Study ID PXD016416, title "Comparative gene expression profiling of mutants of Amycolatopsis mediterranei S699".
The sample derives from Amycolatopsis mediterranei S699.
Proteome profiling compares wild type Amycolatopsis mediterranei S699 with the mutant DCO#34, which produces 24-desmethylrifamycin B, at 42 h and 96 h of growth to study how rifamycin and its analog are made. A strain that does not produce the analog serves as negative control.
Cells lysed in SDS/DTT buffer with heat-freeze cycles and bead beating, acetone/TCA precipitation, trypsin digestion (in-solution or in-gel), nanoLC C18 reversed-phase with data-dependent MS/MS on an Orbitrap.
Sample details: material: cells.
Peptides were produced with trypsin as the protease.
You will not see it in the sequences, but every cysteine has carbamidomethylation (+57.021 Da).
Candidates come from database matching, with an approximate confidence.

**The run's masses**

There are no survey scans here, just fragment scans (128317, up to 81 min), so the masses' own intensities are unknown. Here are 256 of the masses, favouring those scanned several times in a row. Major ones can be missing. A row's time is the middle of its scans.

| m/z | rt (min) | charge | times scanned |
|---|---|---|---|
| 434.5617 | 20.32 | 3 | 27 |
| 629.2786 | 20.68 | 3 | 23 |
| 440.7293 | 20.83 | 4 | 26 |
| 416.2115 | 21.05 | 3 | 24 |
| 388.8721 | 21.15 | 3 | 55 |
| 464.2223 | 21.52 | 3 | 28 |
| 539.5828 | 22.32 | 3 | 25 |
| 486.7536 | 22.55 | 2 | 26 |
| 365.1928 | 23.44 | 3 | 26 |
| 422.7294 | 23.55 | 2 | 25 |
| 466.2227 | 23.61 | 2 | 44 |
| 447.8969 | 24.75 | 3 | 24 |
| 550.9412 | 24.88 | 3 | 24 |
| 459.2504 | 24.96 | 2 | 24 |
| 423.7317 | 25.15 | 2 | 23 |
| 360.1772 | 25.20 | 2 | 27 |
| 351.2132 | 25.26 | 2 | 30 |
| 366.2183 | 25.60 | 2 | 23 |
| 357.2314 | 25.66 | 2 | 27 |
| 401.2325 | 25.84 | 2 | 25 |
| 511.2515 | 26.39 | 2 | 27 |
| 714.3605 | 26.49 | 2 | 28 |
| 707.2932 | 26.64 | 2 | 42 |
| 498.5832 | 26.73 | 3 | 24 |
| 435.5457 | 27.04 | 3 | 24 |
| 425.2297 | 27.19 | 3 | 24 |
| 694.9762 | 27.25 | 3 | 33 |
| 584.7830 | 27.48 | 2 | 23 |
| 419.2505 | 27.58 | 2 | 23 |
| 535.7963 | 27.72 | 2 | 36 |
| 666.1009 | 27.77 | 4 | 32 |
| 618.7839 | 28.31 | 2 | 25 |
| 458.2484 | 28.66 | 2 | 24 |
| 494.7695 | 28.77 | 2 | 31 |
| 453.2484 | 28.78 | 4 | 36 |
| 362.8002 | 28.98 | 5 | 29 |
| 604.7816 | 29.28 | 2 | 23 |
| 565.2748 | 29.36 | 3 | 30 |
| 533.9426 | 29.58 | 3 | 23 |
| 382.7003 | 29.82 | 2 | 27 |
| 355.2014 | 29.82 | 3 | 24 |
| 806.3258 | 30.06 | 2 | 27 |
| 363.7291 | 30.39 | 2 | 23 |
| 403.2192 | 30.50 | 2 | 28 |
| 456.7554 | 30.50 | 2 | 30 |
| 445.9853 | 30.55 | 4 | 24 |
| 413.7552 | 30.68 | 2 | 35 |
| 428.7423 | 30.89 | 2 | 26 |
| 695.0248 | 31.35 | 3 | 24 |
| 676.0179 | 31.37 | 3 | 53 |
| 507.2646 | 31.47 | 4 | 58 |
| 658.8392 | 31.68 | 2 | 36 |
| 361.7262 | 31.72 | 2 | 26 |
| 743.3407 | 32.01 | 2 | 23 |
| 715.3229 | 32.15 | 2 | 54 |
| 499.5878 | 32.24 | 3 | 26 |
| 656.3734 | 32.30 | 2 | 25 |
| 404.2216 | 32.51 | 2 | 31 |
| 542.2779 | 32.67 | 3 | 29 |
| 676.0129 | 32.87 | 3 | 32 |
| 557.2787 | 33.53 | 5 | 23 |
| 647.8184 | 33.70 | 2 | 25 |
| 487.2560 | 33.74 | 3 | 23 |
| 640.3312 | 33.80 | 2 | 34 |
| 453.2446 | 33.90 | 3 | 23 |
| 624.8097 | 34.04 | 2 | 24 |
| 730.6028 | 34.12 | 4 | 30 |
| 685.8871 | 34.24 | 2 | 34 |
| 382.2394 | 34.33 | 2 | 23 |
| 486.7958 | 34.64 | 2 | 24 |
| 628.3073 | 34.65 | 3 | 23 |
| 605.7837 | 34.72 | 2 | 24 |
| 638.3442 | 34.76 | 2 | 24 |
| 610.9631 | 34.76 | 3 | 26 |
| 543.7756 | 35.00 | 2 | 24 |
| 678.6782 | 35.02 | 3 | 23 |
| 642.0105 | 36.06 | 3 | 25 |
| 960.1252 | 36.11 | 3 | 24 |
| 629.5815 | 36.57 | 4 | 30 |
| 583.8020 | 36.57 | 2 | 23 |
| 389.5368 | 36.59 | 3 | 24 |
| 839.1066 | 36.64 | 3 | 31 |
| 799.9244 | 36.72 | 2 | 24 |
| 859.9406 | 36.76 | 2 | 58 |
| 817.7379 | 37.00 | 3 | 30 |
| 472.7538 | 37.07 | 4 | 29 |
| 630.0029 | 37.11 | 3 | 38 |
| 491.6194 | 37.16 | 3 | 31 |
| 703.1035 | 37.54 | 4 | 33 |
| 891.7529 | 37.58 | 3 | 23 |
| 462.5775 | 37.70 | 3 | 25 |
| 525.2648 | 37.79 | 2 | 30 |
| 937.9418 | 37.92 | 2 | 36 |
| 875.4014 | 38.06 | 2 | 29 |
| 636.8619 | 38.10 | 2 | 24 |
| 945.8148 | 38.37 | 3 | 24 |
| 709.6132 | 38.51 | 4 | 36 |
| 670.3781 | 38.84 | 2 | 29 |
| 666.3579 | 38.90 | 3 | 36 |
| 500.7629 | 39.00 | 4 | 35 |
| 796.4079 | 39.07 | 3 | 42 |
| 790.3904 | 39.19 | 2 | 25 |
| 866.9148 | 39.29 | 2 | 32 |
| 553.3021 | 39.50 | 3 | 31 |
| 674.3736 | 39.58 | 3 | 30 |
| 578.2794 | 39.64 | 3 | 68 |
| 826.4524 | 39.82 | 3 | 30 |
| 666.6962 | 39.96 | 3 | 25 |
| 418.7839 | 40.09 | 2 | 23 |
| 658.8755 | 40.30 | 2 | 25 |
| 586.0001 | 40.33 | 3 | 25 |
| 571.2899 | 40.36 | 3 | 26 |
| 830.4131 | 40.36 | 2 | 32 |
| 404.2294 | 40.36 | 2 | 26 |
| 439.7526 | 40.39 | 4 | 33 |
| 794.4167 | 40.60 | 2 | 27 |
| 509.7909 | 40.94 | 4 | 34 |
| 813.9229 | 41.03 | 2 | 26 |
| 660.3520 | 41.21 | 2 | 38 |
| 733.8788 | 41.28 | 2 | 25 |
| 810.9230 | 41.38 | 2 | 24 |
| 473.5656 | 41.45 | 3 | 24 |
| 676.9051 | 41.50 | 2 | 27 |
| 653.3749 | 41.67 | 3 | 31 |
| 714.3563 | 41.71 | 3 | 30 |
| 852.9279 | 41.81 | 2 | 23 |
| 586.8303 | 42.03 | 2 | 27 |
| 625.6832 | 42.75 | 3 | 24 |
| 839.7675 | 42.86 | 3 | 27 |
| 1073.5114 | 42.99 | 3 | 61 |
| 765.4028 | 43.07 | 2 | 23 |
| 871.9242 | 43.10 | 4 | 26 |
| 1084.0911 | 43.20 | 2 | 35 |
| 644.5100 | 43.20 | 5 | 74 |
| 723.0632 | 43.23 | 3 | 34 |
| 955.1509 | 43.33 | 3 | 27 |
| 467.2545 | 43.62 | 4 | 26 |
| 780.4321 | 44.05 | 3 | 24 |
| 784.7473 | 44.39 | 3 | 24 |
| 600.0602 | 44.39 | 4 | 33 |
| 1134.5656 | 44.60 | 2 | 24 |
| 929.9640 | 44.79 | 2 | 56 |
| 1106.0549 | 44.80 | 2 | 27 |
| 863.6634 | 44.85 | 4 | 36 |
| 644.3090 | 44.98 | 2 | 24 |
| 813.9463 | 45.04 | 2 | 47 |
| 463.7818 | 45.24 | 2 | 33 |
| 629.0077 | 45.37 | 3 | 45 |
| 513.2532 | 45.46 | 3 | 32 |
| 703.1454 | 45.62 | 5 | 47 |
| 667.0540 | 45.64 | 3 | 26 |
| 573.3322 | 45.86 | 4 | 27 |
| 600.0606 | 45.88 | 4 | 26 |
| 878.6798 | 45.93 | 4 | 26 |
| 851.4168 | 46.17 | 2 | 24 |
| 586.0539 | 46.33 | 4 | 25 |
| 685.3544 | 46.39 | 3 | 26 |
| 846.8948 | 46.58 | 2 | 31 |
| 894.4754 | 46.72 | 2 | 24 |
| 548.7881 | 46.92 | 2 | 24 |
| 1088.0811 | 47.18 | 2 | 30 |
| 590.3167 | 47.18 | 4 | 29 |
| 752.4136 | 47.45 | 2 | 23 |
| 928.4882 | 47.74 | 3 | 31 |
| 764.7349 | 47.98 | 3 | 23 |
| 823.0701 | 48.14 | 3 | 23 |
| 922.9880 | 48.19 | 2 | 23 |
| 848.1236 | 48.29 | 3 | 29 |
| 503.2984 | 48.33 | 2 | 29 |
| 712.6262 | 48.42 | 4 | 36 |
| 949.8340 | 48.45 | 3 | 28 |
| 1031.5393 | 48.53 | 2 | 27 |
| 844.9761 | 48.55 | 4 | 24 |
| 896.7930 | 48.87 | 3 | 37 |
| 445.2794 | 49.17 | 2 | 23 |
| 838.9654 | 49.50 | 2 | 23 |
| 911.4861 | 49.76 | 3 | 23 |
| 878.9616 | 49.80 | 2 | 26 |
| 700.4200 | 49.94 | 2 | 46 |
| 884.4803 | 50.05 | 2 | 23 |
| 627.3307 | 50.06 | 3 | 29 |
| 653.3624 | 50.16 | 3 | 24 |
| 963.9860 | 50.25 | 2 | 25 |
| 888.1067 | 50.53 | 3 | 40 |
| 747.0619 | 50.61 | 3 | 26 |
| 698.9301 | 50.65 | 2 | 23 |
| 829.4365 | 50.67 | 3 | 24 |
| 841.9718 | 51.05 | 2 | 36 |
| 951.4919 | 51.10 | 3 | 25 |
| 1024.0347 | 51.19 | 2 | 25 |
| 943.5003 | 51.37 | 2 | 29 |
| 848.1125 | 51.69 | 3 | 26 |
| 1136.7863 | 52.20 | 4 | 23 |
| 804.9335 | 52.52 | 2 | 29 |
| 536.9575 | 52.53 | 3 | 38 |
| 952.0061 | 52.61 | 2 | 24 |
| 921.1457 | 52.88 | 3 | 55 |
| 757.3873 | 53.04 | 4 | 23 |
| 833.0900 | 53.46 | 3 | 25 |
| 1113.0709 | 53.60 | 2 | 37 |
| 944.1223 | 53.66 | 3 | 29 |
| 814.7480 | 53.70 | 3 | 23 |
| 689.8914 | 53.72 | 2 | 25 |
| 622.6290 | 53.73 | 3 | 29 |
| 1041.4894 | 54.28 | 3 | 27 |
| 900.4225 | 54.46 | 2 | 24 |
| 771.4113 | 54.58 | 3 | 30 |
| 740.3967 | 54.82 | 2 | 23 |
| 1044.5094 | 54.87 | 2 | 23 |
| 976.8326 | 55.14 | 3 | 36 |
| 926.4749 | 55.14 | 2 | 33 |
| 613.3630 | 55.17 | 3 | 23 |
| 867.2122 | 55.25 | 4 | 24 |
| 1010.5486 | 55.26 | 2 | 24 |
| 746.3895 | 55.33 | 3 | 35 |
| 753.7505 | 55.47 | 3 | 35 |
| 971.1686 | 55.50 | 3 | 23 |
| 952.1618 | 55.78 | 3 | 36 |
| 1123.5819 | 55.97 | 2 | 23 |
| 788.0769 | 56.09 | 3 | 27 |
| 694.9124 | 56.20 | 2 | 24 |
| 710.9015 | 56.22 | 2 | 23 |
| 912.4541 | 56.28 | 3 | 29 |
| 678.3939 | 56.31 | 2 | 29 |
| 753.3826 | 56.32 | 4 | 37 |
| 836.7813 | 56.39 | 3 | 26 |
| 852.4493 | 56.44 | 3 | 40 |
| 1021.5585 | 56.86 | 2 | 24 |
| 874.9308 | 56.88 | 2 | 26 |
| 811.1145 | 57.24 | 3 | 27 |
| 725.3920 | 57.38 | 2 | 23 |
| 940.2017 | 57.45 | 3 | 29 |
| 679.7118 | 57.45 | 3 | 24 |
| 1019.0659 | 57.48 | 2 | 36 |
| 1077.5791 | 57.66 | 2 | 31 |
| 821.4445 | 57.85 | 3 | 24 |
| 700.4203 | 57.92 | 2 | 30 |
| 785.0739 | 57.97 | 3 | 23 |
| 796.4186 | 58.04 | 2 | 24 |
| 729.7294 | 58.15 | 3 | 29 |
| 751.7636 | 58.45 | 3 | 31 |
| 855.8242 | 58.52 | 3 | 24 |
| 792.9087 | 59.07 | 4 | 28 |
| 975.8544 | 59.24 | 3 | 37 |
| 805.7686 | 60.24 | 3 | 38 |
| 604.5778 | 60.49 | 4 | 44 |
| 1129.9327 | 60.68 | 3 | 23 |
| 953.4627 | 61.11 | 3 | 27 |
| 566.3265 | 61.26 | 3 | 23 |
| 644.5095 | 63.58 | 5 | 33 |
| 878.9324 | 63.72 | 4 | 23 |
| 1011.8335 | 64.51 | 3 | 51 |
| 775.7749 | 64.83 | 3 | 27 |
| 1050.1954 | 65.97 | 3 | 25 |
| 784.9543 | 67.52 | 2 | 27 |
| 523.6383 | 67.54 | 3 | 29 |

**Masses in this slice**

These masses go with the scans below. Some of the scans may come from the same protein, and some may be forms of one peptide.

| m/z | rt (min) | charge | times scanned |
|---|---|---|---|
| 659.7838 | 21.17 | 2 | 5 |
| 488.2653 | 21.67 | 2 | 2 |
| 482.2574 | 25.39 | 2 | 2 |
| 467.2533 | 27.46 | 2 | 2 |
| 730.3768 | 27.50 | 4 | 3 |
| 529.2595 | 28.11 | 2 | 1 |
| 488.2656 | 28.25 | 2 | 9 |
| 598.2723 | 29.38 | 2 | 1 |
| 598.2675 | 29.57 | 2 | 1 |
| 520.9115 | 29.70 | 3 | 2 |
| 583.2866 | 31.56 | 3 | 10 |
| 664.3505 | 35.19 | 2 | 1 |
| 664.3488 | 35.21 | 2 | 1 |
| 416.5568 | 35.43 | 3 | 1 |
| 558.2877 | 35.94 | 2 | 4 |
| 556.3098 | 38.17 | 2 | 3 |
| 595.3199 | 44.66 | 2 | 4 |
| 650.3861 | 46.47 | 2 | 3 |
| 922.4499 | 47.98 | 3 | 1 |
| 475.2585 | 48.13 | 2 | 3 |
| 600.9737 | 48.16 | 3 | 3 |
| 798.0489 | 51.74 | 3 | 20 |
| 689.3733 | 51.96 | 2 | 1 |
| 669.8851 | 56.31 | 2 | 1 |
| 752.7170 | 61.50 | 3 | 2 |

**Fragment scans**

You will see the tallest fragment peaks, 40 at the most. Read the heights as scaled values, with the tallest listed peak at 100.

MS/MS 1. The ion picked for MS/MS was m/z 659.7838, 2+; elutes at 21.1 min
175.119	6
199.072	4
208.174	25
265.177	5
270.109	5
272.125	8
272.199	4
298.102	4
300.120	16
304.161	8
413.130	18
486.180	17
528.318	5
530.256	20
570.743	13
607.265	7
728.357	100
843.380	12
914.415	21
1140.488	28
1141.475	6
Labelled peaks: -
Suggested sequence: no peptide assigned

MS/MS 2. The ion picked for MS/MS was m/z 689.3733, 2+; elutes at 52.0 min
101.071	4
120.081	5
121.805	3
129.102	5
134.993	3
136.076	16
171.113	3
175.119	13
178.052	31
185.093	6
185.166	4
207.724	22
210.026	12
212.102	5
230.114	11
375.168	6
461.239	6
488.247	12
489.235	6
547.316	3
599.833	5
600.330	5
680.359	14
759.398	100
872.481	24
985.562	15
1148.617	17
Labelled peaks: {"y1": 175.119, "y7": 759.398, "y8": 872.481, "y9": 985.562, "y10": 1148.617, "b2": 230.114, "b2-H2O": 212.102, "b3-H2O": 375.168, "b4-H2O": 488.247, "b4-NH3": 489.235, "a1": 101.071, "p-H2O^2": 680.359, "imm. Y": 136.076}
Suggested sequence: QTYLLPTISGER
P(correct): 0.90
Competing matches: -
Protein: Medium-chain specific acyl-CoA dehydrogenase, mitochondrial (RAM_43140, A0A9R0P6H4)

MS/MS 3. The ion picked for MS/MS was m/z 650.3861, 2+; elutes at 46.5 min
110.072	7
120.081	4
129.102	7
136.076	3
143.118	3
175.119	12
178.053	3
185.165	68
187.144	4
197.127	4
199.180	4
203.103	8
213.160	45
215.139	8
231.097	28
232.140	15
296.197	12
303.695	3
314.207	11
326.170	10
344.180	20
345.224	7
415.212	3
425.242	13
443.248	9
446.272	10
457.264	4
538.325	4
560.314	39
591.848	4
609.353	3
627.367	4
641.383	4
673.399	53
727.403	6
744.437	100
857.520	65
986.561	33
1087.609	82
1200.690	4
Labelled peaks: {"y1": 175.119, "y2": 232.140, "y3": 345.224, "y4": 446.272, "y5": 560.314, "y6": 673.399, "y7": 744.437, "y8": 857.520, "y9": 986.561, "y10": 1087.609, "y11": 1200.690, "b2": 213.160, "b3": 314.207, "b4": 443.248, "b6": 627.367, "y7-NH3": 727.403, "y11-H2O^2": 591.848, "b3-H2O": 296.197, "b4-H2O": 425.242, "b5-H2O": 538.325, "a2": 185.165, "p-H2O^2": 641.383, "int. LT-CO": 187.144, "int. LT-H2O": 197.127, "int. TE-CO": 203.103, "int. LT": 215.139, "int. TE": 231.097, "int. LTE-H2O": 326.170, "int. LTE": 344.180, "int. LTEL": 457.264}
Suggested sequence: VLTELALNTIGR
P(correct): 0.99
Competing matches: -
Protein: HAD family hydrolase (RAM_25030, A0A9R0UA51)

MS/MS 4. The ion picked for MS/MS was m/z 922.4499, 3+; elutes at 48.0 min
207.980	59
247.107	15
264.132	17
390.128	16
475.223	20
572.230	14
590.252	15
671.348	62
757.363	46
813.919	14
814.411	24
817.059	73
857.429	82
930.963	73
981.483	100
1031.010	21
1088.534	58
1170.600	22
Labelled peaks: -
Suggested sequence: not identified

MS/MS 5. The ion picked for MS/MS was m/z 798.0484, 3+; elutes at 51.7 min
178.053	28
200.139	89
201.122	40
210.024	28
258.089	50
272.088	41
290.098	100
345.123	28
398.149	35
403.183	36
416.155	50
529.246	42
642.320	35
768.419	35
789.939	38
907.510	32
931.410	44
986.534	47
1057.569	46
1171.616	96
Labelled peaks: -
Suggested sequence: no confident match

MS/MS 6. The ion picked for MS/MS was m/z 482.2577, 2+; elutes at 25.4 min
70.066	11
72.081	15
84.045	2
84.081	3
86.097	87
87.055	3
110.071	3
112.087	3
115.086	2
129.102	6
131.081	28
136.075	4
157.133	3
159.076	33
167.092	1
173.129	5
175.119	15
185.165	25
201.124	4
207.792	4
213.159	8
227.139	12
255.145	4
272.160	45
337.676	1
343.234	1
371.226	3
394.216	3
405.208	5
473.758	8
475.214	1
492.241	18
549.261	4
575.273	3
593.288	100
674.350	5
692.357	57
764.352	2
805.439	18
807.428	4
Labelled peaks: {"y1": 175.119, "y3": 405.208, "y4": 492.241, "y5": 593.288, "y6": 692.357, "y7": 805.439, "b2": 159.076, "b3": 272.160, "b4": 371.226, "y4-NH3": 475.214, "y5-H2O": 575.273, "y6-H2O": 674.350, "y6-H2O^2": 337.676, "y7-H2O^2": 394.216, "a2": 131.081, "a4": 343.234, "int. VT-CO": 173.129, "int. LV-CO": 185.165, "int. VT": 201.124, "int. LV": 213.159, "imm. V": 72.081, "imm. E-H2O": 84.045, "imm. L/I": 86.097, "imm. R-NH3": 112.087}
Suggested sequence: SALVTSTER
P(correct): 0.99
Competing matches: -
Protein: HAD family hydrolase (RAM_25030, A0A9R0UA51)

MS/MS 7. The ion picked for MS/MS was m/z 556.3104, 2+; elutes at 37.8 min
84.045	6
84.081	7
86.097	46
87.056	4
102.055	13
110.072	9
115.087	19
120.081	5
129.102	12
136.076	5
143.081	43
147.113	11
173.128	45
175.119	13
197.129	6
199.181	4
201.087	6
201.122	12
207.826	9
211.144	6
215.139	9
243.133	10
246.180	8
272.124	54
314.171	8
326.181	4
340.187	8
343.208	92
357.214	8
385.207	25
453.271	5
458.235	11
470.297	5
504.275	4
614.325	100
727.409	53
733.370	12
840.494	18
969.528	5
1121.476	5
Labelled peaks: {"y1": 175.119, "y3": 343.208, "y4": 458.235, "y6": 614.325, "y7": 727.409, "y8": 840.494, "y9": 969.528, "b2": 143.081, "b3": 272.124, "b4": 385.207, "y3-NH3": 326.181, "a2": 115.087, "a4": 357.214, "int. AE": 201.087, "int. EL-CO": 215.139, "int. EL": 243.133, "int. AEL": 314.171, "imm. E-H2O": 84.045, "imm. L/I": 86.097, "imm. E": 102.055}
Suggested sequence: AAELLGVDPAR
P(correct): 0.99
Competing matches: -
Protein: HAD family hydrolase (RAM_25030, A0A9R0UA51)

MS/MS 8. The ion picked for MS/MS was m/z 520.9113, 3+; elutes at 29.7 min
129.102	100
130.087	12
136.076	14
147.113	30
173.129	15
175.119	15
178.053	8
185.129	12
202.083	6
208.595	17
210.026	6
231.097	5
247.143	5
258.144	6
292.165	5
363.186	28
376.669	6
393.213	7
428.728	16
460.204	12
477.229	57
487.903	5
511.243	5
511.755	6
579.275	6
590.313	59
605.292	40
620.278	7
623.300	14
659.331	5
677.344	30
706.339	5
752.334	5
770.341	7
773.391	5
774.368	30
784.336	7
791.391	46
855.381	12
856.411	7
Labelled peaks: {"y1": 147.113, "y3": 363.186, "y4": 477.229, "y5": 590.313, "y6": 677.344, "y7": 791.391, "b2": 292.165, "b3": 393.213, "b5": 623.300, "b6": 770.341, "y1-H2O": 129.102, "y1-NH3": 130.087, "y2-H2O": 258.144, "y4-NH3": 460.204, "y6-H2O": 659.331, "y7-NH3": 774.368, "b5-H2O": 605.292, "b6-CH4SO": 706.339, "b6-H2O": 752.334, "b6-H2O^2": 376.669, "int. NS": 202.083, "int. TE": 231.097, "imm. Y": 136.076}
Suggested sequence: KYTETM(+15.99)NSLNSEK
P(correct): 0.99
Competing matches: -
Protein: Cell wall synthesis protein Wag31 (RAM_15050, A0A9R0NVQ0)

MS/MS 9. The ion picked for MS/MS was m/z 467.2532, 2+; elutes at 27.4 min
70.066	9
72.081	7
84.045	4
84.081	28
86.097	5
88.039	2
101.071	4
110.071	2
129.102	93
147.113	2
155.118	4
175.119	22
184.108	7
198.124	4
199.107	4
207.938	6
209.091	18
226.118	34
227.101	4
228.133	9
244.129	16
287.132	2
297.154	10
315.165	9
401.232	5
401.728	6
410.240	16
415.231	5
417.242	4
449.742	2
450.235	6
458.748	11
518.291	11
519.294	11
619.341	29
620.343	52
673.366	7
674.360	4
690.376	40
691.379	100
Labelled peaks: {"y1": 175.119, "y3": 417.242, "y4": 518.291, "y5": 619.341, "y6": 690.376, "b2": 244.129, "b3": 315.165, "y2-NH3": 287.132, "b2-H2O": 226.118, "b2-NH3": 227.101, "b3-H2O": 297.154, "a1": 88.039, "imm. E-H2O": 84.045, "imm. K-NH3": 84.081, "imm. L/I": 86.097}
Suggested sequence: DKATTLER
P(correct): 0.99
Competing matches: -
Protein: Cell wall synthesis protein Wag31 (RAM_15050, A0A9R0NVQ0)

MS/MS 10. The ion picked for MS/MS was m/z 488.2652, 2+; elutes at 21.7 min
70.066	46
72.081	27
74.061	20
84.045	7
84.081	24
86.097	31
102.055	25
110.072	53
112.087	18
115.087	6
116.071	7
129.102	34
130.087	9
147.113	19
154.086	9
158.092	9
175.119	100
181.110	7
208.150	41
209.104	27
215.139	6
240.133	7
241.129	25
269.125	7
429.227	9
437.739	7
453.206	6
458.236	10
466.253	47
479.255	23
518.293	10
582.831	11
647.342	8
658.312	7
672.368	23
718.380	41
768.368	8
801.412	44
Labelled peaks: {"y1": 175.119, "y4": 518.293, "y5": 647.342, "y6": 718.380, "y7^2": 437.739, "b4": 458.236, "b6": 672.368, "b7": 801.412, "y1-NH3": 158.092, "y7-NH3^2": 429.227, "b2-NH3": 241.129, "a1": 74.061, "p-H2O^2": 479.255, "int. TL": 215.139, "imm. E-H2O": 84.045, "imm. L/I": 86.097, "imm. E": 102.055, "imm. R-NH3": 112.087}
Suggested sequence: TRAETLER
P(correct): 0.99
Competing matches: -
Protein: Cell wall synthesis protein Wag31 (RAM_15050, A0A9R0NVQ0)

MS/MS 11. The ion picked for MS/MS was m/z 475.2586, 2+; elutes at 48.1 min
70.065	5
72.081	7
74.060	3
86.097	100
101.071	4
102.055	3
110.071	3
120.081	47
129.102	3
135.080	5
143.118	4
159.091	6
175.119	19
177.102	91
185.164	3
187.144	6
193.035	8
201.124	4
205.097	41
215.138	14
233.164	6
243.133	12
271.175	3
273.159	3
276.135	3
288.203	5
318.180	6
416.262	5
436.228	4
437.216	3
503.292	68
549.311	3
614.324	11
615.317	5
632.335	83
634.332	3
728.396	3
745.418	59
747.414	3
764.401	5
Labelled peaks: {"y1": 175.119, "y2": 288.203, "y3": 416.262, "y4": 503.292, "y5": 632.335, "y6": 745.418, "b2": 205.097, "b3": 318.180, "y2-NH3": 271.175, "y5-H2O": 614.324, "y6-NH3": 728.396, "a2": 177.102, "int. LE-CO": 215.138, "int. LE": 243.133, "imm. L/I": 86.097, "imm. Q": 101.071, "imm. E": 102.055, "imm. F": 120.081}
Suggested sequence: GFLESQLR
P(correct): 0.99
Competing matches: -
Protein: Cell wall synthesis protein Wag31 (RAM_15050, A0A9R0NVQ0)

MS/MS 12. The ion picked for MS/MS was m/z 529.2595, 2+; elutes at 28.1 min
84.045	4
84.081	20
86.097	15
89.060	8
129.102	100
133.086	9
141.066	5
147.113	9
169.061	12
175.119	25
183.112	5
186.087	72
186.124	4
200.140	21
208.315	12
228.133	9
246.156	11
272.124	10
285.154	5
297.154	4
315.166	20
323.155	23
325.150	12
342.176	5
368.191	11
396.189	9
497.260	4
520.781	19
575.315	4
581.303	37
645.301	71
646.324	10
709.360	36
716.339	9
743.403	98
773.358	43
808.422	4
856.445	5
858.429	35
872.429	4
Labelled peaks: {"y5": 645.301, "y5^2": 323.155, "y6": 716.339, "y7": 773.358, "y8": 872.429, "b2": 186.087, "b3": 285.154, "b4": 342.176, "y5-CH4SO": 581.303, "y7-CH4SO": 709.360, "b2-NH3": 169.061, "b4-NH3": 325.150, "b5-NH3": 396.189, "p-CH4SO^2": 497.260, "int. VGA": 228.133, "imm. E-H2O": 84.045}
Suggested sequence: ANVGAPPM(+15.99)RE
P(correct): 0.75
Competing matches: -
Protein: Cell wall synthesis protein Wag31 (RAM_15050, A0A9R0NVQ0), if the peptide is right

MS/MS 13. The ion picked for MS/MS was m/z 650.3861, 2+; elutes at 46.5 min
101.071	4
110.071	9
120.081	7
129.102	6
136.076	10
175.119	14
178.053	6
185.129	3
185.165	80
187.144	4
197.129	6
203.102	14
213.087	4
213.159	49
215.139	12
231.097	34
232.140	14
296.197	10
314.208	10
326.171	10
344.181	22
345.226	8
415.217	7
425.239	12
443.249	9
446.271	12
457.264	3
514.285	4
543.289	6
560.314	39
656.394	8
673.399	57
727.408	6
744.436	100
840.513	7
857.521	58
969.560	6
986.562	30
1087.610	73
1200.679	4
Same precursor as scan 3 and at about the same time. Shared peaks include that scan's y3, y4, y5, y6, y7, y8, y9 and y10.
Labelled peaks: {"y1": 175.119, "y2": 232.140, "y3": 345.226, "y4": 446.271, "y5": 560.314, "y6": 673.399, "y7": 744.436, "y8": 857.521, "y9": 986.562, "y10": 1087.610, "b2": 213.159, "b3": 314.208, "b4": 443.249, "y5-NH3": 543.289, "y7-NH3": 727.408, "b3-H2O": 296.197, "b4-H2O": 425.239, "a2": 185.165, "int. LA": 185.129, "int. LT-CO": 187.144, "int. LT-H2O": 197.129, "int. TE-CO": 203.102, "int. TE-H2O": 213.087, "int. LT": 215.139, "int. TE": 231.097, "int. LTE-H2O": 326.171, "int. LTE": 344.181, "int. TELA": 415.217, "int. LTEL": 457.264}
Suggested sequence: VLTELALNTIGR
P(correct): 0.99
Competing matches: -
Protein: HAD family hydrolase (RAM_25030, A0A9R0UA51)

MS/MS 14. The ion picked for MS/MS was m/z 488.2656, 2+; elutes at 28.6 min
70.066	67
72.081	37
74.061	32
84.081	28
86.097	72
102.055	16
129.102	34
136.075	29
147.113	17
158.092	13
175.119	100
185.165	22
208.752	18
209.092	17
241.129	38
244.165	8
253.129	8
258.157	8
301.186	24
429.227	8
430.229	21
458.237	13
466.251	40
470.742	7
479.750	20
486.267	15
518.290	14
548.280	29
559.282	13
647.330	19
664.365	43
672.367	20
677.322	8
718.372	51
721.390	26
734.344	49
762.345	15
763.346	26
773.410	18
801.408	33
The same precursor as scan 10, but 7 min later. Shared peaks include that scan's b4, b6, b7, y1, y4, y5 and y6.
Labelled peaks: {"y1": 175.119, "y4": 518.290, "y5": 647.330, "y6": 718.372, "b2": 258.157, "b4": 458.237, "b5": 559.282, "b6": 672.367, "b7": 801.408, "y1-NH3": 158.092, "y7-NH3^2": 429.227, "b2-NH3": 241.129, "a1": 74.061, "a7": 773.410, "p-NH3^2": 479.750, "imm. L/I": 86.097, "imm. E": 102.055}
Suggested sequence: TRAETLER
P(correct): 0.99
Competing matches: -
Protein: Cell wall synthesis protein Wag31 (RAM_15050, A0A9R0NVQ0)
Further peaks fit a co-eluting peptide: YIRDEGPK (2+, m/z 489.26): y1 147.113, y2 244.165, y3 301.186, y4 430.229, b4 548.280, b5 677.322, b6 734.344

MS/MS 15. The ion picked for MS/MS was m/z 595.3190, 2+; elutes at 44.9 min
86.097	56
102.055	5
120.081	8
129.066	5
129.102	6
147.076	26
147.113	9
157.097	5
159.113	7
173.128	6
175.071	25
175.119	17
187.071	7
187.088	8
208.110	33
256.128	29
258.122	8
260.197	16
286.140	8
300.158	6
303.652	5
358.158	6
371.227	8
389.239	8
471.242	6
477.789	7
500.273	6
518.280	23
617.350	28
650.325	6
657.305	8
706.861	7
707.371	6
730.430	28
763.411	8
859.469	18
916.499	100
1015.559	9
Labelled peaks: {"y1": 147.113, "y2": 260.197, "y3": 389.239, "y4": 518.280, "y5": 617.350, "y6": 730.430, "y7": 859.469, "y8": 916.499, "y9": 1015.559, "b2": 175.071, "y1-H2O": 129.102, "y3-H2O": 371.227, "y4-H2O": 500.273, "b3-H2O": 256.128, "a2": 147.076, "int. VG": 157.097, "int. GE": 187.071, "int. VGE": 286.140, "int. GEI": 300.158, "int. VEE": 358.158, "int. EIVE": 471.242, "imm. L/I": 86.097, "imm. E": 102.055}
Suggested sequence: SSVGEIVEELK
P(correct): 0.99
Competing matches: -
Protein: NAD(P) transhydrogenase subunit beta (RAM_10635, A0A9R0NU13)

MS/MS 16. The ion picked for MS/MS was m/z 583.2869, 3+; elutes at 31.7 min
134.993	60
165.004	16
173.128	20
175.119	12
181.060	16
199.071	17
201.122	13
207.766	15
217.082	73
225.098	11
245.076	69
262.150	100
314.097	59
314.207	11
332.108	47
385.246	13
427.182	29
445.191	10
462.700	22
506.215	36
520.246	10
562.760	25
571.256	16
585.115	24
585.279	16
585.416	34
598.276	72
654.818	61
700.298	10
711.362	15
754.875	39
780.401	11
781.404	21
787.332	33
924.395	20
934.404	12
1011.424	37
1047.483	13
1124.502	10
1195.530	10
Labelled peaks: -
Suggested sequence: not identified

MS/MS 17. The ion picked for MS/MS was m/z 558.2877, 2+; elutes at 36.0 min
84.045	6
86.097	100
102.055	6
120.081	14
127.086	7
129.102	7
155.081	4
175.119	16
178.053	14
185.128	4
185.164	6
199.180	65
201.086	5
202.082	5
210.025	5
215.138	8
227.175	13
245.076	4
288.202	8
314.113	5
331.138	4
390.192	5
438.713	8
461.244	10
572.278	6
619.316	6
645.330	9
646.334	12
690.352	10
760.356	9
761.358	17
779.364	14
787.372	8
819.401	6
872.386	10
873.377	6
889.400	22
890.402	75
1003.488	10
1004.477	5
Labelled peaks: {"y1": 175.119, "y2": 288.202, "y5": 645.330, "y6": 760.356, "y7": 889.400, "b2": 227.175, "a2": 199.180, "int. ED": 245.076, "imm. E-H2O": 84.045, "imm. L/I": 86.097, "imm. E": 102.055}
Suggested sequence: LIEDNNELR
P(correct): 0.99
Competing matches: -
Protein: Cell wall synthesis protein Wag31 (RAM_15050, A0A9R0NVQ0)

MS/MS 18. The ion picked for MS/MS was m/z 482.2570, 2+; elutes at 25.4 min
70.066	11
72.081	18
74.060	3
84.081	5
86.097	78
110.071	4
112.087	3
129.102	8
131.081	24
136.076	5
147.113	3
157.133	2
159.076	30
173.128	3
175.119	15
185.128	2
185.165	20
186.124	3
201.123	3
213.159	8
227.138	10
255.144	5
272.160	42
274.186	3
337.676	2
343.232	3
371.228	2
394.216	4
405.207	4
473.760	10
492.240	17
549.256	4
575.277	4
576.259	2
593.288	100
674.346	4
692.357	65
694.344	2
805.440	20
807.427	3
The same precursor as scan 6 and at about the same time. Shared peaks include that scan's b3, b4, y1, y3, y4, y5, y6 and y7.
Labelled peaks: {"y1": 175.119, "y3": 405.207, "y4": 492.240, "y5": 593.288, "y6": 692.357, "y7": 805.440, "b2": 159.076, "b3": 272.160, "b4": 371.228, "y5-H2O": 575.277, "y5-NH3": 576.259, "y6-H2O": 674.346, "y6-H2O^2": 337.676, "y7-H2O^2": 394.216, "a2": 131.081, "a4": 343.232, "int. AL-CO": 157.133, "int. VT-CO": 173.128, "int. AL": 185.128, "int. LV-CO": 185.165, "int. VT": 201.123, "int. LV": 213.159, "imm. V": 72.081, "imm. T": 74.060, "imm. L/I": 86.097, "imm. R-NH3": 112.087}
Suggested sequence: SALVTSTER
P(correct): 0.99
Competing matches: -
Protein: HAD family hydrolase (RAM_25030, A0A9R0UA51)

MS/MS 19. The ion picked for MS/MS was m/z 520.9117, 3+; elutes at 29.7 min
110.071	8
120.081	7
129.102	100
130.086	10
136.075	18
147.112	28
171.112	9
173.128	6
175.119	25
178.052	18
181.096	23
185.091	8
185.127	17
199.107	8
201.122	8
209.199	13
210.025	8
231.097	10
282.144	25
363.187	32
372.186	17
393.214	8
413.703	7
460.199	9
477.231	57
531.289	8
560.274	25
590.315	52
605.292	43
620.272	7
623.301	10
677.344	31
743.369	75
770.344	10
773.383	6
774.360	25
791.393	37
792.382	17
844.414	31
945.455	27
Same precursor as scan 8 and at about the same time. The peaks in common include that scan's b5, b6, y1, y3, y4, y5, y6 and y7.
Labelled peaks: {"y1": 147.112, "y3": 363.187, "y4": 477.231, "y5": 590.315, "y6": 677.344, "y7": 791.393, "b3": 393.214, "b5": 623.301, "b6": 770.344, "y1-H2O": 129.102, "y1-NH3": 130.086, "y4-NH3": 460.199, "y7-H2O": 773.383, "y7-NH3": 774.360, "b5-H2O": 605.292, "int. SL-CO": 173.128, "int. SL": 201.122, "int. TE": 231.097, "imm. Y": 136.075}
Suggested sequence: KYTETM(+15.99)NSLNSEK
P(correct): 0.99
Competing matches: -
Protein: Cell wall synthesis protein Wag31 (RAM_15050, A0A9R0NVQ0)

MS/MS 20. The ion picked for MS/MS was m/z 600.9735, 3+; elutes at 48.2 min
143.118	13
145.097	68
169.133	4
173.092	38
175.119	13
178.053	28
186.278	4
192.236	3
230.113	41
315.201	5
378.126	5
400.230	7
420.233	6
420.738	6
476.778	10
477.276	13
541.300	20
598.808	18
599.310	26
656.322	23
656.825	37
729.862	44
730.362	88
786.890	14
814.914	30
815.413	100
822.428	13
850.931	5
Labelled peaks: {"y1": 175.119, "y4": 400.230, "y7^2": 420.233, "y8^2": 476.778, "y9^2": 541.300, "y10^2": 598.808, "y11^2": 656.322, "y12^2": 729.862, "y14^2": 814.914, "b2": 173.092, "b3": 230.113, "y7-NH3": 822.428, "a2": 145.097, "y7^2 iso1": 420.738, "y10^2 iso1": 599.310, "y11^2 iso1": 656.825}
Suggested sequence: TAGLFDDELPWRPGAR
P(correct): 0.99
Competing matches: -
Protein: HAD family hydrolase (RAM_25030, A0A9R0UA51)

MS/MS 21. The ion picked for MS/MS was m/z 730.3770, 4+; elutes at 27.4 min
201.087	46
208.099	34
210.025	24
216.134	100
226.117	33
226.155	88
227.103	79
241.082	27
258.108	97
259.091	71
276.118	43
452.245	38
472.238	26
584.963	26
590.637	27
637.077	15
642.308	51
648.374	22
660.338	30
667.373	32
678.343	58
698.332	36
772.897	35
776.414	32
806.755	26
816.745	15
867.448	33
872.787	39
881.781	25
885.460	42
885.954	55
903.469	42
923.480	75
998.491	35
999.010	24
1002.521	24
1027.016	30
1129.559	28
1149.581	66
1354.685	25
Labelled peaks: -
Suggested sequence: unassigned

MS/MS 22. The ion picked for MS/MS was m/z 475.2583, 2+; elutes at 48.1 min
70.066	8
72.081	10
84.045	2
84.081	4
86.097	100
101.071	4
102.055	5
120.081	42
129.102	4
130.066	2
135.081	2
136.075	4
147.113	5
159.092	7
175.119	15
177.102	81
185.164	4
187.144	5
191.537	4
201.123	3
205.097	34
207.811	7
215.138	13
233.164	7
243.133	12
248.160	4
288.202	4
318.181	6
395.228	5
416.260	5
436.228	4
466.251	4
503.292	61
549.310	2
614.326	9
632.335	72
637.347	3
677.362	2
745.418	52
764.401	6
Same precursor as scan 11 and at about the same time. Shared peaks include that scan's b2, b3, y1, y2, y3, y4, y5 and y6.
Labelled peaks: {"y1": 175.119, "y2": 288.202, "y3": 416.260, "y4": 503.292, "y5": 632.335, "y6": 745.418, "b2": 205.097, "b3": 318.181, "y5-H2O": 614.326, "a2": 177.102, "p-H2O^2": 466.251, "int. LE-CO": 215.138, "int. LE": 243.133, "imm. E-H2O": 84.045, "imm. L/I": 86.097, "imm. Q": 101.071, "imm. E": 102.055, "imm. F": 120.081}
Suggested sequence: GFLESQLR
P(correct): 0.99
Competing matches: -
Protein: Cell wall synthesis protein Wag31 (RAM_15050, A0A9R0NVQ0)

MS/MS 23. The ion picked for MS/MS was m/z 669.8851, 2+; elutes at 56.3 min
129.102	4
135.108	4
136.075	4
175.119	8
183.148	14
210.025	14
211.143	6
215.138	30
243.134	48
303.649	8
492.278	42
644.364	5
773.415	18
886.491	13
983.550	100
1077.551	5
Labelled peaks: {"y1": 175.119, "y5": 644.364, "y6": 773.415, "y7": 886.491, "y8": 983.550, "y8^2": 492.278, "b2": 243.134, "a2": 215.138, "int. IP-CO": 183.148, "int. IP": 211.143}
Suggested sequence: ELIPLEQEVLR
P(correct): 0.99
Competing matches: -
Protein: Medium-chain specific acyl-CoA dehydrogenase, mitochondrial (RAM_43140, A0A9R0P6H4)

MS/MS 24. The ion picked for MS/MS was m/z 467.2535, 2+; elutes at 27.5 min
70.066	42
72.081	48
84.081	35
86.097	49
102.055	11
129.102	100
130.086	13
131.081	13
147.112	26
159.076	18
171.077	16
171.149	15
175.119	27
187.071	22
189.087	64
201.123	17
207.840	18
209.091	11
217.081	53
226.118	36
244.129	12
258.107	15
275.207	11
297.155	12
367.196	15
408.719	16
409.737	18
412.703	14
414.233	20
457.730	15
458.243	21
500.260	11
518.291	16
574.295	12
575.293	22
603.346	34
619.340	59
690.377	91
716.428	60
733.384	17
The same precursor as scan 9 and at about the same time. Recurring here: scan 9's b2, y1, y4, y5 and y6.
Labelled peaks: {"y1": 175.119, "y4": 518.291, "y5": 619.340, "y6": 690.377, "y7^2": 409.737, "b2": 244.129, "b2-H2O": 226.118, "b3-H2O": 297.155, "p-H2O^2": 458.243, "imm. K-NH3": 84.081, "imm. L/I": 86.097, "imm. E": 102.055}
Suggested sequence: DKATTLER
P(correct): 0.99
Competing matches: -
Protein: Cell wall synthesis protein Wag31 (RAM_15050, A0A9R0NVQ0)

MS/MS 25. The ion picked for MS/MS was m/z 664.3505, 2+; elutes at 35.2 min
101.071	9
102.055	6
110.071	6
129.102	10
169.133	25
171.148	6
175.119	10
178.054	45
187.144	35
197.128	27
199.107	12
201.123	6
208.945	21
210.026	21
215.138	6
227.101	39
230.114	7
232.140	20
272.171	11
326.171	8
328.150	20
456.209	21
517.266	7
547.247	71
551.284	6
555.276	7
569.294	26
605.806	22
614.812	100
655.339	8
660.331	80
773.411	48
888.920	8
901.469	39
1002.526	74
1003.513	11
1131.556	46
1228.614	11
Labelled peaks: {"y1": 175.119, "y2": 232.140, "y5": 547.247, "y6": 660.331, "y7": 773.411, "y8": 901.469, "y9": 1002.526, "y10": 1131.556, "y11": 1228.614, "y11^2": 614.812, "b2": 197.128, "b3": 326.171, "b5": 555.276, "y11-H2O^2": 605.806, "a2": 169.133, "p-H2O^2": 655.339, "int. PE-CO": 199.107, "int. PE": 227.101, "int. TQ": 230.114, "int. PET": 328.150, "int. PETQ": 456.209, "int. PETQI": 569.294, "imm. Q": 101.071, "imm. E": 102.055}
Suggested sequence: VPETQILGEEGR
P(correct): 0.90
Competing matches: -
Protein: Medium-chain specific acyl-CoA dehydrogenase, mitochondrial (RAM_43140, A0A9R0P6H4)

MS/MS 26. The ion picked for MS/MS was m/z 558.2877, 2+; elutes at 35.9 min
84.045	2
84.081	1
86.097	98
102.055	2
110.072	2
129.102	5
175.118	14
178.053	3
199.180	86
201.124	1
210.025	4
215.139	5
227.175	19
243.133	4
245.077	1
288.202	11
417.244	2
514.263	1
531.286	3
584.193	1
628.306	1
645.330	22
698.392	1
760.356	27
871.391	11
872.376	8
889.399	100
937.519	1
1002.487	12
Same precursor as scan 17 and at about the same time. Shared peaks include that scan's b2, y1, y2, y5, y6 and y7.
Labelled peaks: {"y1": 175.118, "y2": 288.202, "y3": 417.244, "y4": 531.286, "y5": 645.330, "y6": 760.356, "y7": 889.399, "y8": 1002.487, "b2": 227.175, "y4-NH3": 514.263, "y5-NH3": 628.306, "y7-H2O": 871.391, "y7-NH3": 872.376, "a2": 199.180, "int. IE-CO": 215.139, "int. IE": 243.133, "int. ED": 245.077, "imm. E-H2O": 84.045, "imm. L/I": 86.097, "imm. E": 102.055}
Suggested sequence: LIEDNNELR
P(correct): 0.99
Competing matches: -
Protein: Cell wall synthesis protein Wag31 (RAM_15050, A0A9R0NVQ0)

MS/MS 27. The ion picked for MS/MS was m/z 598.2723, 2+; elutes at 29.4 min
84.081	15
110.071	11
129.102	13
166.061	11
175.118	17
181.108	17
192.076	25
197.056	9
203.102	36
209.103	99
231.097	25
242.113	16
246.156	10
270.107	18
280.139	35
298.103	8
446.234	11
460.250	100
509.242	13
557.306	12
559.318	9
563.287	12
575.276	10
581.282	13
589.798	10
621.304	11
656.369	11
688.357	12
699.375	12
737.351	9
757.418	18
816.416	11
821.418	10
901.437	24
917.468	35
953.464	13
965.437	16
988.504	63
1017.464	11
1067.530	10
Labelled peaks: {"y1": 175.118, "y2": 246.156, "y4": 446.234, "y5": 559.318, "y9": 965.437, "b2": 231.097, "y7-CH4SO": 699.375, "y9-CH4SO": 901.437, "a2": 203.102}
Suggested sequence: TESDGM(+15.99)LAEAR
P(correct): 0.90
Competing matches: -
Protein: Cell wall synthesis protein Wag31 (RAM_15050, A0A9R0NVQ0)
Further peaks fit a co-eluting peptide: AHATQIDPTSR (2+, m/z 598.80): b2 209.103, b3 280.139, y4 460.250, b5 509.242, y5 575.276, y6 688.357, b7 737.351, y7 816.416, y8 917.468, y9 988.504

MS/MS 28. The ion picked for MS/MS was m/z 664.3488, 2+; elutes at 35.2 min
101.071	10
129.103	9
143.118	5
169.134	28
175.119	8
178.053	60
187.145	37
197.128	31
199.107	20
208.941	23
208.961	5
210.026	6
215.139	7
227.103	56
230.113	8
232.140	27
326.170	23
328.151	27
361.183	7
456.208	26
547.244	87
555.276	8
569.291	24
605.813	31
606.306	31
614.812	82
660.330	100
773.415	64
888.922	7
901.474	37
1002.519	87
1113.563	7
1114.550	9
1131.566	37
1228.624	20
Same precursor as scan 25 and at about the same time. Shared peaks include scan 25's y5, y6, y7, y8, y9, y10, y11 and y11^2.
Labelled peaks: {"y1": 175.119, "y2": 232.140, "y3": 361.183, "y5": 547.244, "y6": 660.330, "y7": 773.415, "y8": 901.474, "y9": 1002.519, "y10": 1131.566, "y11": 1228.624, "y11^2": 614.812, "b2": 197.128, "b3": 326.170, "b5": 555.276, "y10-H2O": 1113.563, "a2": 169.134, "int. PE-CO": 199.107, "int. PE": 227.103, "int. TQ": 230.113, "int. PET": 328.151, "int. PETQ": 456.208, "int. PETQI": 569.291, "imm. Q": 101.071}
Suggested sequence: VPETQILGEEGR
P(correct): 0.99
Competing matches: -
Protein: Medium-chain specific acyl-CoA dehydrogenase, mitochondrial (RAM_43140, A0A9R0P6H4)

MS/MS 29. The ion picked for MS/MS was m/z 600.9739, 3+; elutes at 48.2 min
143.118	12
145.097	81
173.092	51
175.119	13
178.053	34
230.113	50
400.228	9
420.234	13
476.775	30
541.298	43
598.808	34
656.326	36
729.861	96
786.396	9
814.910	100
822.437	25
Same precursor as scan 20 and at about the same time. Recurring here: scan 20's y4, y7^2, y8^2, y9^2, y10^2, y11^2, y12^2 and y14^2.
Labelled peaks: {"y1": 175.119, "y4": 400.228, "y7^2": 420.234, "y8^2": 476.775, "y9^2": 541.298, "y10^2": 598.808, "y11^2": 656.326, "y12^2": 729.861, "y13^2": 786.396, "y14^2": 814.910, "b2": 173.092, "b3": 230.113, "y7-NH3": 822.437, "a2": 145.097}
Suggested sequence: TAGLFDDELPWRPGAR
P(correct): 0.99
Competing matches: -
Protein: HAD family hydrolase (RAM_25030, A0A9R0UA51)

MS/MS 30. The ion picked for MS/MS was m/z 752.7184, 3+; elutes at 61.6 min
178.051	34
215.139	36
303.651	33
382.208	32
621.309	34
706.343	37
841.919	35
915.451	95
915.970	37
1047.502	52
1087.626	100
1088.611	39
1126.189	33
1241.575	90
Labelled peaks: {"y10": 1047.502, "y12": 1241.575, "y17^2": 841.919, "y18^2": 915.451, "b15^2": 706.343, "int. TL": 215.139}
Suggested sequence: AGQGLFGTLGIGHSDNGADVTLR
P(correct): 0.60
Competing matches: -
Protein: Sensory transduction regulator (RAM_33930, A0A9R0P2X6), if the peptide is right

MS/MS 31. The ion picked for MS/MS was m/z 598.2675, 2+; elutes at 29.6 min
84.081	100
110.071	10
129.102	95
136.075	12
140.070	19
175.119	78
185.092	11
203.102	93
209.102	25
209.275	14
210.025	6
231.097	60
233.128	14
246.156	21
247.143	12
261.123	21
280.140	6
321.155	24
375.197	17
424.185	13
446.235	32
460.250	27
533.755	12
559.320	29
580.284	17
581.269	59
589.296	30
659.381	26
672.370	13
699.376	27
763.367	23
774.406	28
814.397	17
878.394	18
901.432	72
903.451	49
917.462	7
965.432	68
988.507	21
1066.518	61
Same precursor as scan 27 and at about the same time. Shared peaks include scan 27's b2, y1, y2, y4, y5 and y9.
Labelled peaks: {"y1": 175.119, "y2": 246.156, "y3": 375.197, "y4": 446.235, "y5": 559.320, "y7": 763.367, "y8": 878.394, "y9": 965.432, "b2": 231.097, "y7-CH4SO": 699.376, "y8-CH4SO": 814.397, "y9-CH4SO": 901.432, "a2": 203.102}
Suggested sequence: TESDGM(+15.99)LAEAR
P(correct): 0.99
Competing matches: -
Protein: Cell wall synthesis protein Wag31 (RAM_15050, A0A9R0NVQ0)
Further peaks fit a co-eluting peptide: AHATQIDPTSR (2+, m/z 598.80): b2 209.102, b3 280.140, y4 460.250, y8 917.462, y9 988.507

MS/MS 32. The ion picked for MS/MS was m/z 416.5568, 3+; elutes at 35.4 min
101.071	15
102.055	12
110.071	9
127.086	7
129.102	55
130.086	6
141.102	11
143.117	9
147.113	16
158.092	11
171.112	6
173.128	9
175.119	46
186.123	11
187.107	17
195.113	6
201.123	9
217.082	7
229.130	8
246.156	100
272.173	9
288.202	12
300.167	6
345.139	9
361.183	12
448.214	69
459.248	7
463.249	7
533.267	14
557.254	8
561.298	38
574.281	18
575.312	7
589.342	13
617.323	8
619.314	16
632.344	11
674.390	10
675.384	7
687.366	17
Labelled peaks: {"y1": 175.119, "y2": 246.156, "y3": 361.183, "y4": 448.214, "y5": 561.298, "b5": 574.281, "b6": 687.366, "y1-NH3": 158.092, "y2-NH3": 229.130, "b5-NH3": 557.254, "int. LS-CO": 173.128, "int. LS": 201.123, "int. SE": 217.082, "int. SEQ": 345.139, "imm. Q": 101.071, "imm. E": 102.055}
Suggested sequence: TKSEQLLSDAR
P(correct): 0.98
Competing matches: -
Protein: Cell wall synthesis protein Wag31 (RAM_15050, A0A9R0NVQ0)

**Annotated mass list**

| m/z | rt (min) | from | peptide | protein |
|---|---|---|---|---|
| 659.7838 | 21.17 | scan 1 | unknown | - |
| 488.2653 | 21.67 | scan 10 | TRAETLER | Cell wall synthesis protein Wag31 (A0A9R0NVQ0) |
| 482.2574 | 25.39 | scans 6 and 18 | SALVTSTER | HAD family hydrolase (A0A9R0UA51) |
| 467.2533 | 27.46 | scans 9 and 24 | DKATTLER | Cell wall synthesis protein Wag31 (A0A9R0NVQ0) |
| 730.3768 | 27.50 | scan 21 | unknown | - |
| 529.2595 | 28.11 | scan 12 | ANVGAPPM(+15.99)RE (uncertain) | Cell wall synthesis protein Wag31 (A0A9R0NVQ0), if the peptide is right |
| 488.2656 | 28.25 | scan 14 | TRAETLER | Cell wall synthesis protein Wag31 (A0A9R0NVQ0) |
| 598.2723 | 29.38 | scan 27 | TESDGM(+15.99)LAEAR | Cell wall synthesis protein Wag31 (A0A9R0NVQ0) |
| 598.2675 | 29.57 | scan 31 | TESDGM(+15.99)LAEAR | Cell wall synthesis protein Wag31 (A0A9R0NVQ0) |
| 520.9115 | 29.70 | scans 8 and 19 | KYTETM(+15.99)NSLNSEK | Cell wall synthesis protein Wag31 (A0A9R0NVQ0) |
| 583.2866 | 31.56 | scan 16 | unknown | - |
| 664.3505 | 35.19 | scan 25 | VPETQILGEEGR | Medium-chain specific acyl-CoA dehydrogenase, mitochondrial (A0A9R0P6H4) |
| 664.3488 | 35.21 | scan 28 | VPETQILGEEGR | Medium-chain specific acyl-CoA dehydrogenase, mitochondrial (A0A9R0P6H4) |
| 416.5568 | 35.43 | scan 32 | TKSEQLLSDAR | Cell wall synthesis protein Wag31 (A0A9R0NVQ0) |
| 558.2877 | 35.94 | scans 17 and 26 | LIEDNNELR | Cell wall synthesis protein Wag31 (A0A9R0NVQ0) |
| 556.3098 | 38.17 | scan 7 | AAELLGVDPAR | HAD family hydrolase (A0A9R0UA51) |
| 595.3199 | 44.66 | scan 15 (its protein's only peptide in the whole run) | SSVGEIVEELK | NAD(P) transhydrogenase subunit beta (A0A9R0NU13) (rests on one peptide) |
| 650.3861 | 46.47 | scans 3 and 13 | VLTELALNTIGR | HAD family hydrolase (A0A9R0UA51) |
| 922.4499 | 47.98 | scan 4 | unknown | - |
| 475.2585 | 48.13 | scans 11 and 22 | GFLESQLR | Cell wall synthesis protein Wag31 (A0A9R0NVQ0) |
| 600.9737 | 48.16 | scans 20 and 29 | TAGLFDDELPWRPGAR | HAD family hydrolase (A0A9R0UA51) |
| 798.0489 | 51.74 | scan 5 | unknown | - |
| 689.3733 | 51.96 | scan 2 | QTYLLPTISGER | Medium-chain specific acyl-CoA dehydrogenase, mitochondrial (A0A9R0P6H4) |
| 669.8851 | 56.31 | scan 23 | ELIPLEQEVLR | Medium-chain specific acyl-CoA dehydrogenase, mitochondrial (A0A9R0P6H4) |
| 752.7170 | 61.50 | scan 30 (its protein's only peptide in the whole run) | AGQGLFGTLGIGHSDNGADVTLR (uncertain) | Sensory transduction regulator (A0A9R0P2X6), if the peptide is right (rests on one peptide) |

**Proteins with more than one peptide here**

- Scans 2, 23, 25 and 28: 3 peptides of Medium-chain specific acyl-CoA dehydrogenase, mitochondrial (RAM_43140, A0A9R0P6H4). These scans cover residues 23-33, 111-122 and 219-230 of its 389 residues.
- Scans 3, 6, 7, 13, 18, 20 and 29: 4 peptides of HAD family hydrolase (RAM_25030, A0A9R0UA51). These scans cover residues 81-96, 109-129 and 155-165 of its 220 residues.
- Scans 8, 9, 10, 11, 14, 17, 19, 22, 24, 26, 27, 31 and 32: 7 peptides of Cell wall synthesis protein Wag31 (RAM_15050, A0A9R0NVQ0). These scans cover residues 42-50, 136-157, 180-187, 191-198, 203-215 and 238-245 of its 284 residues. Scan 12 may belong here too.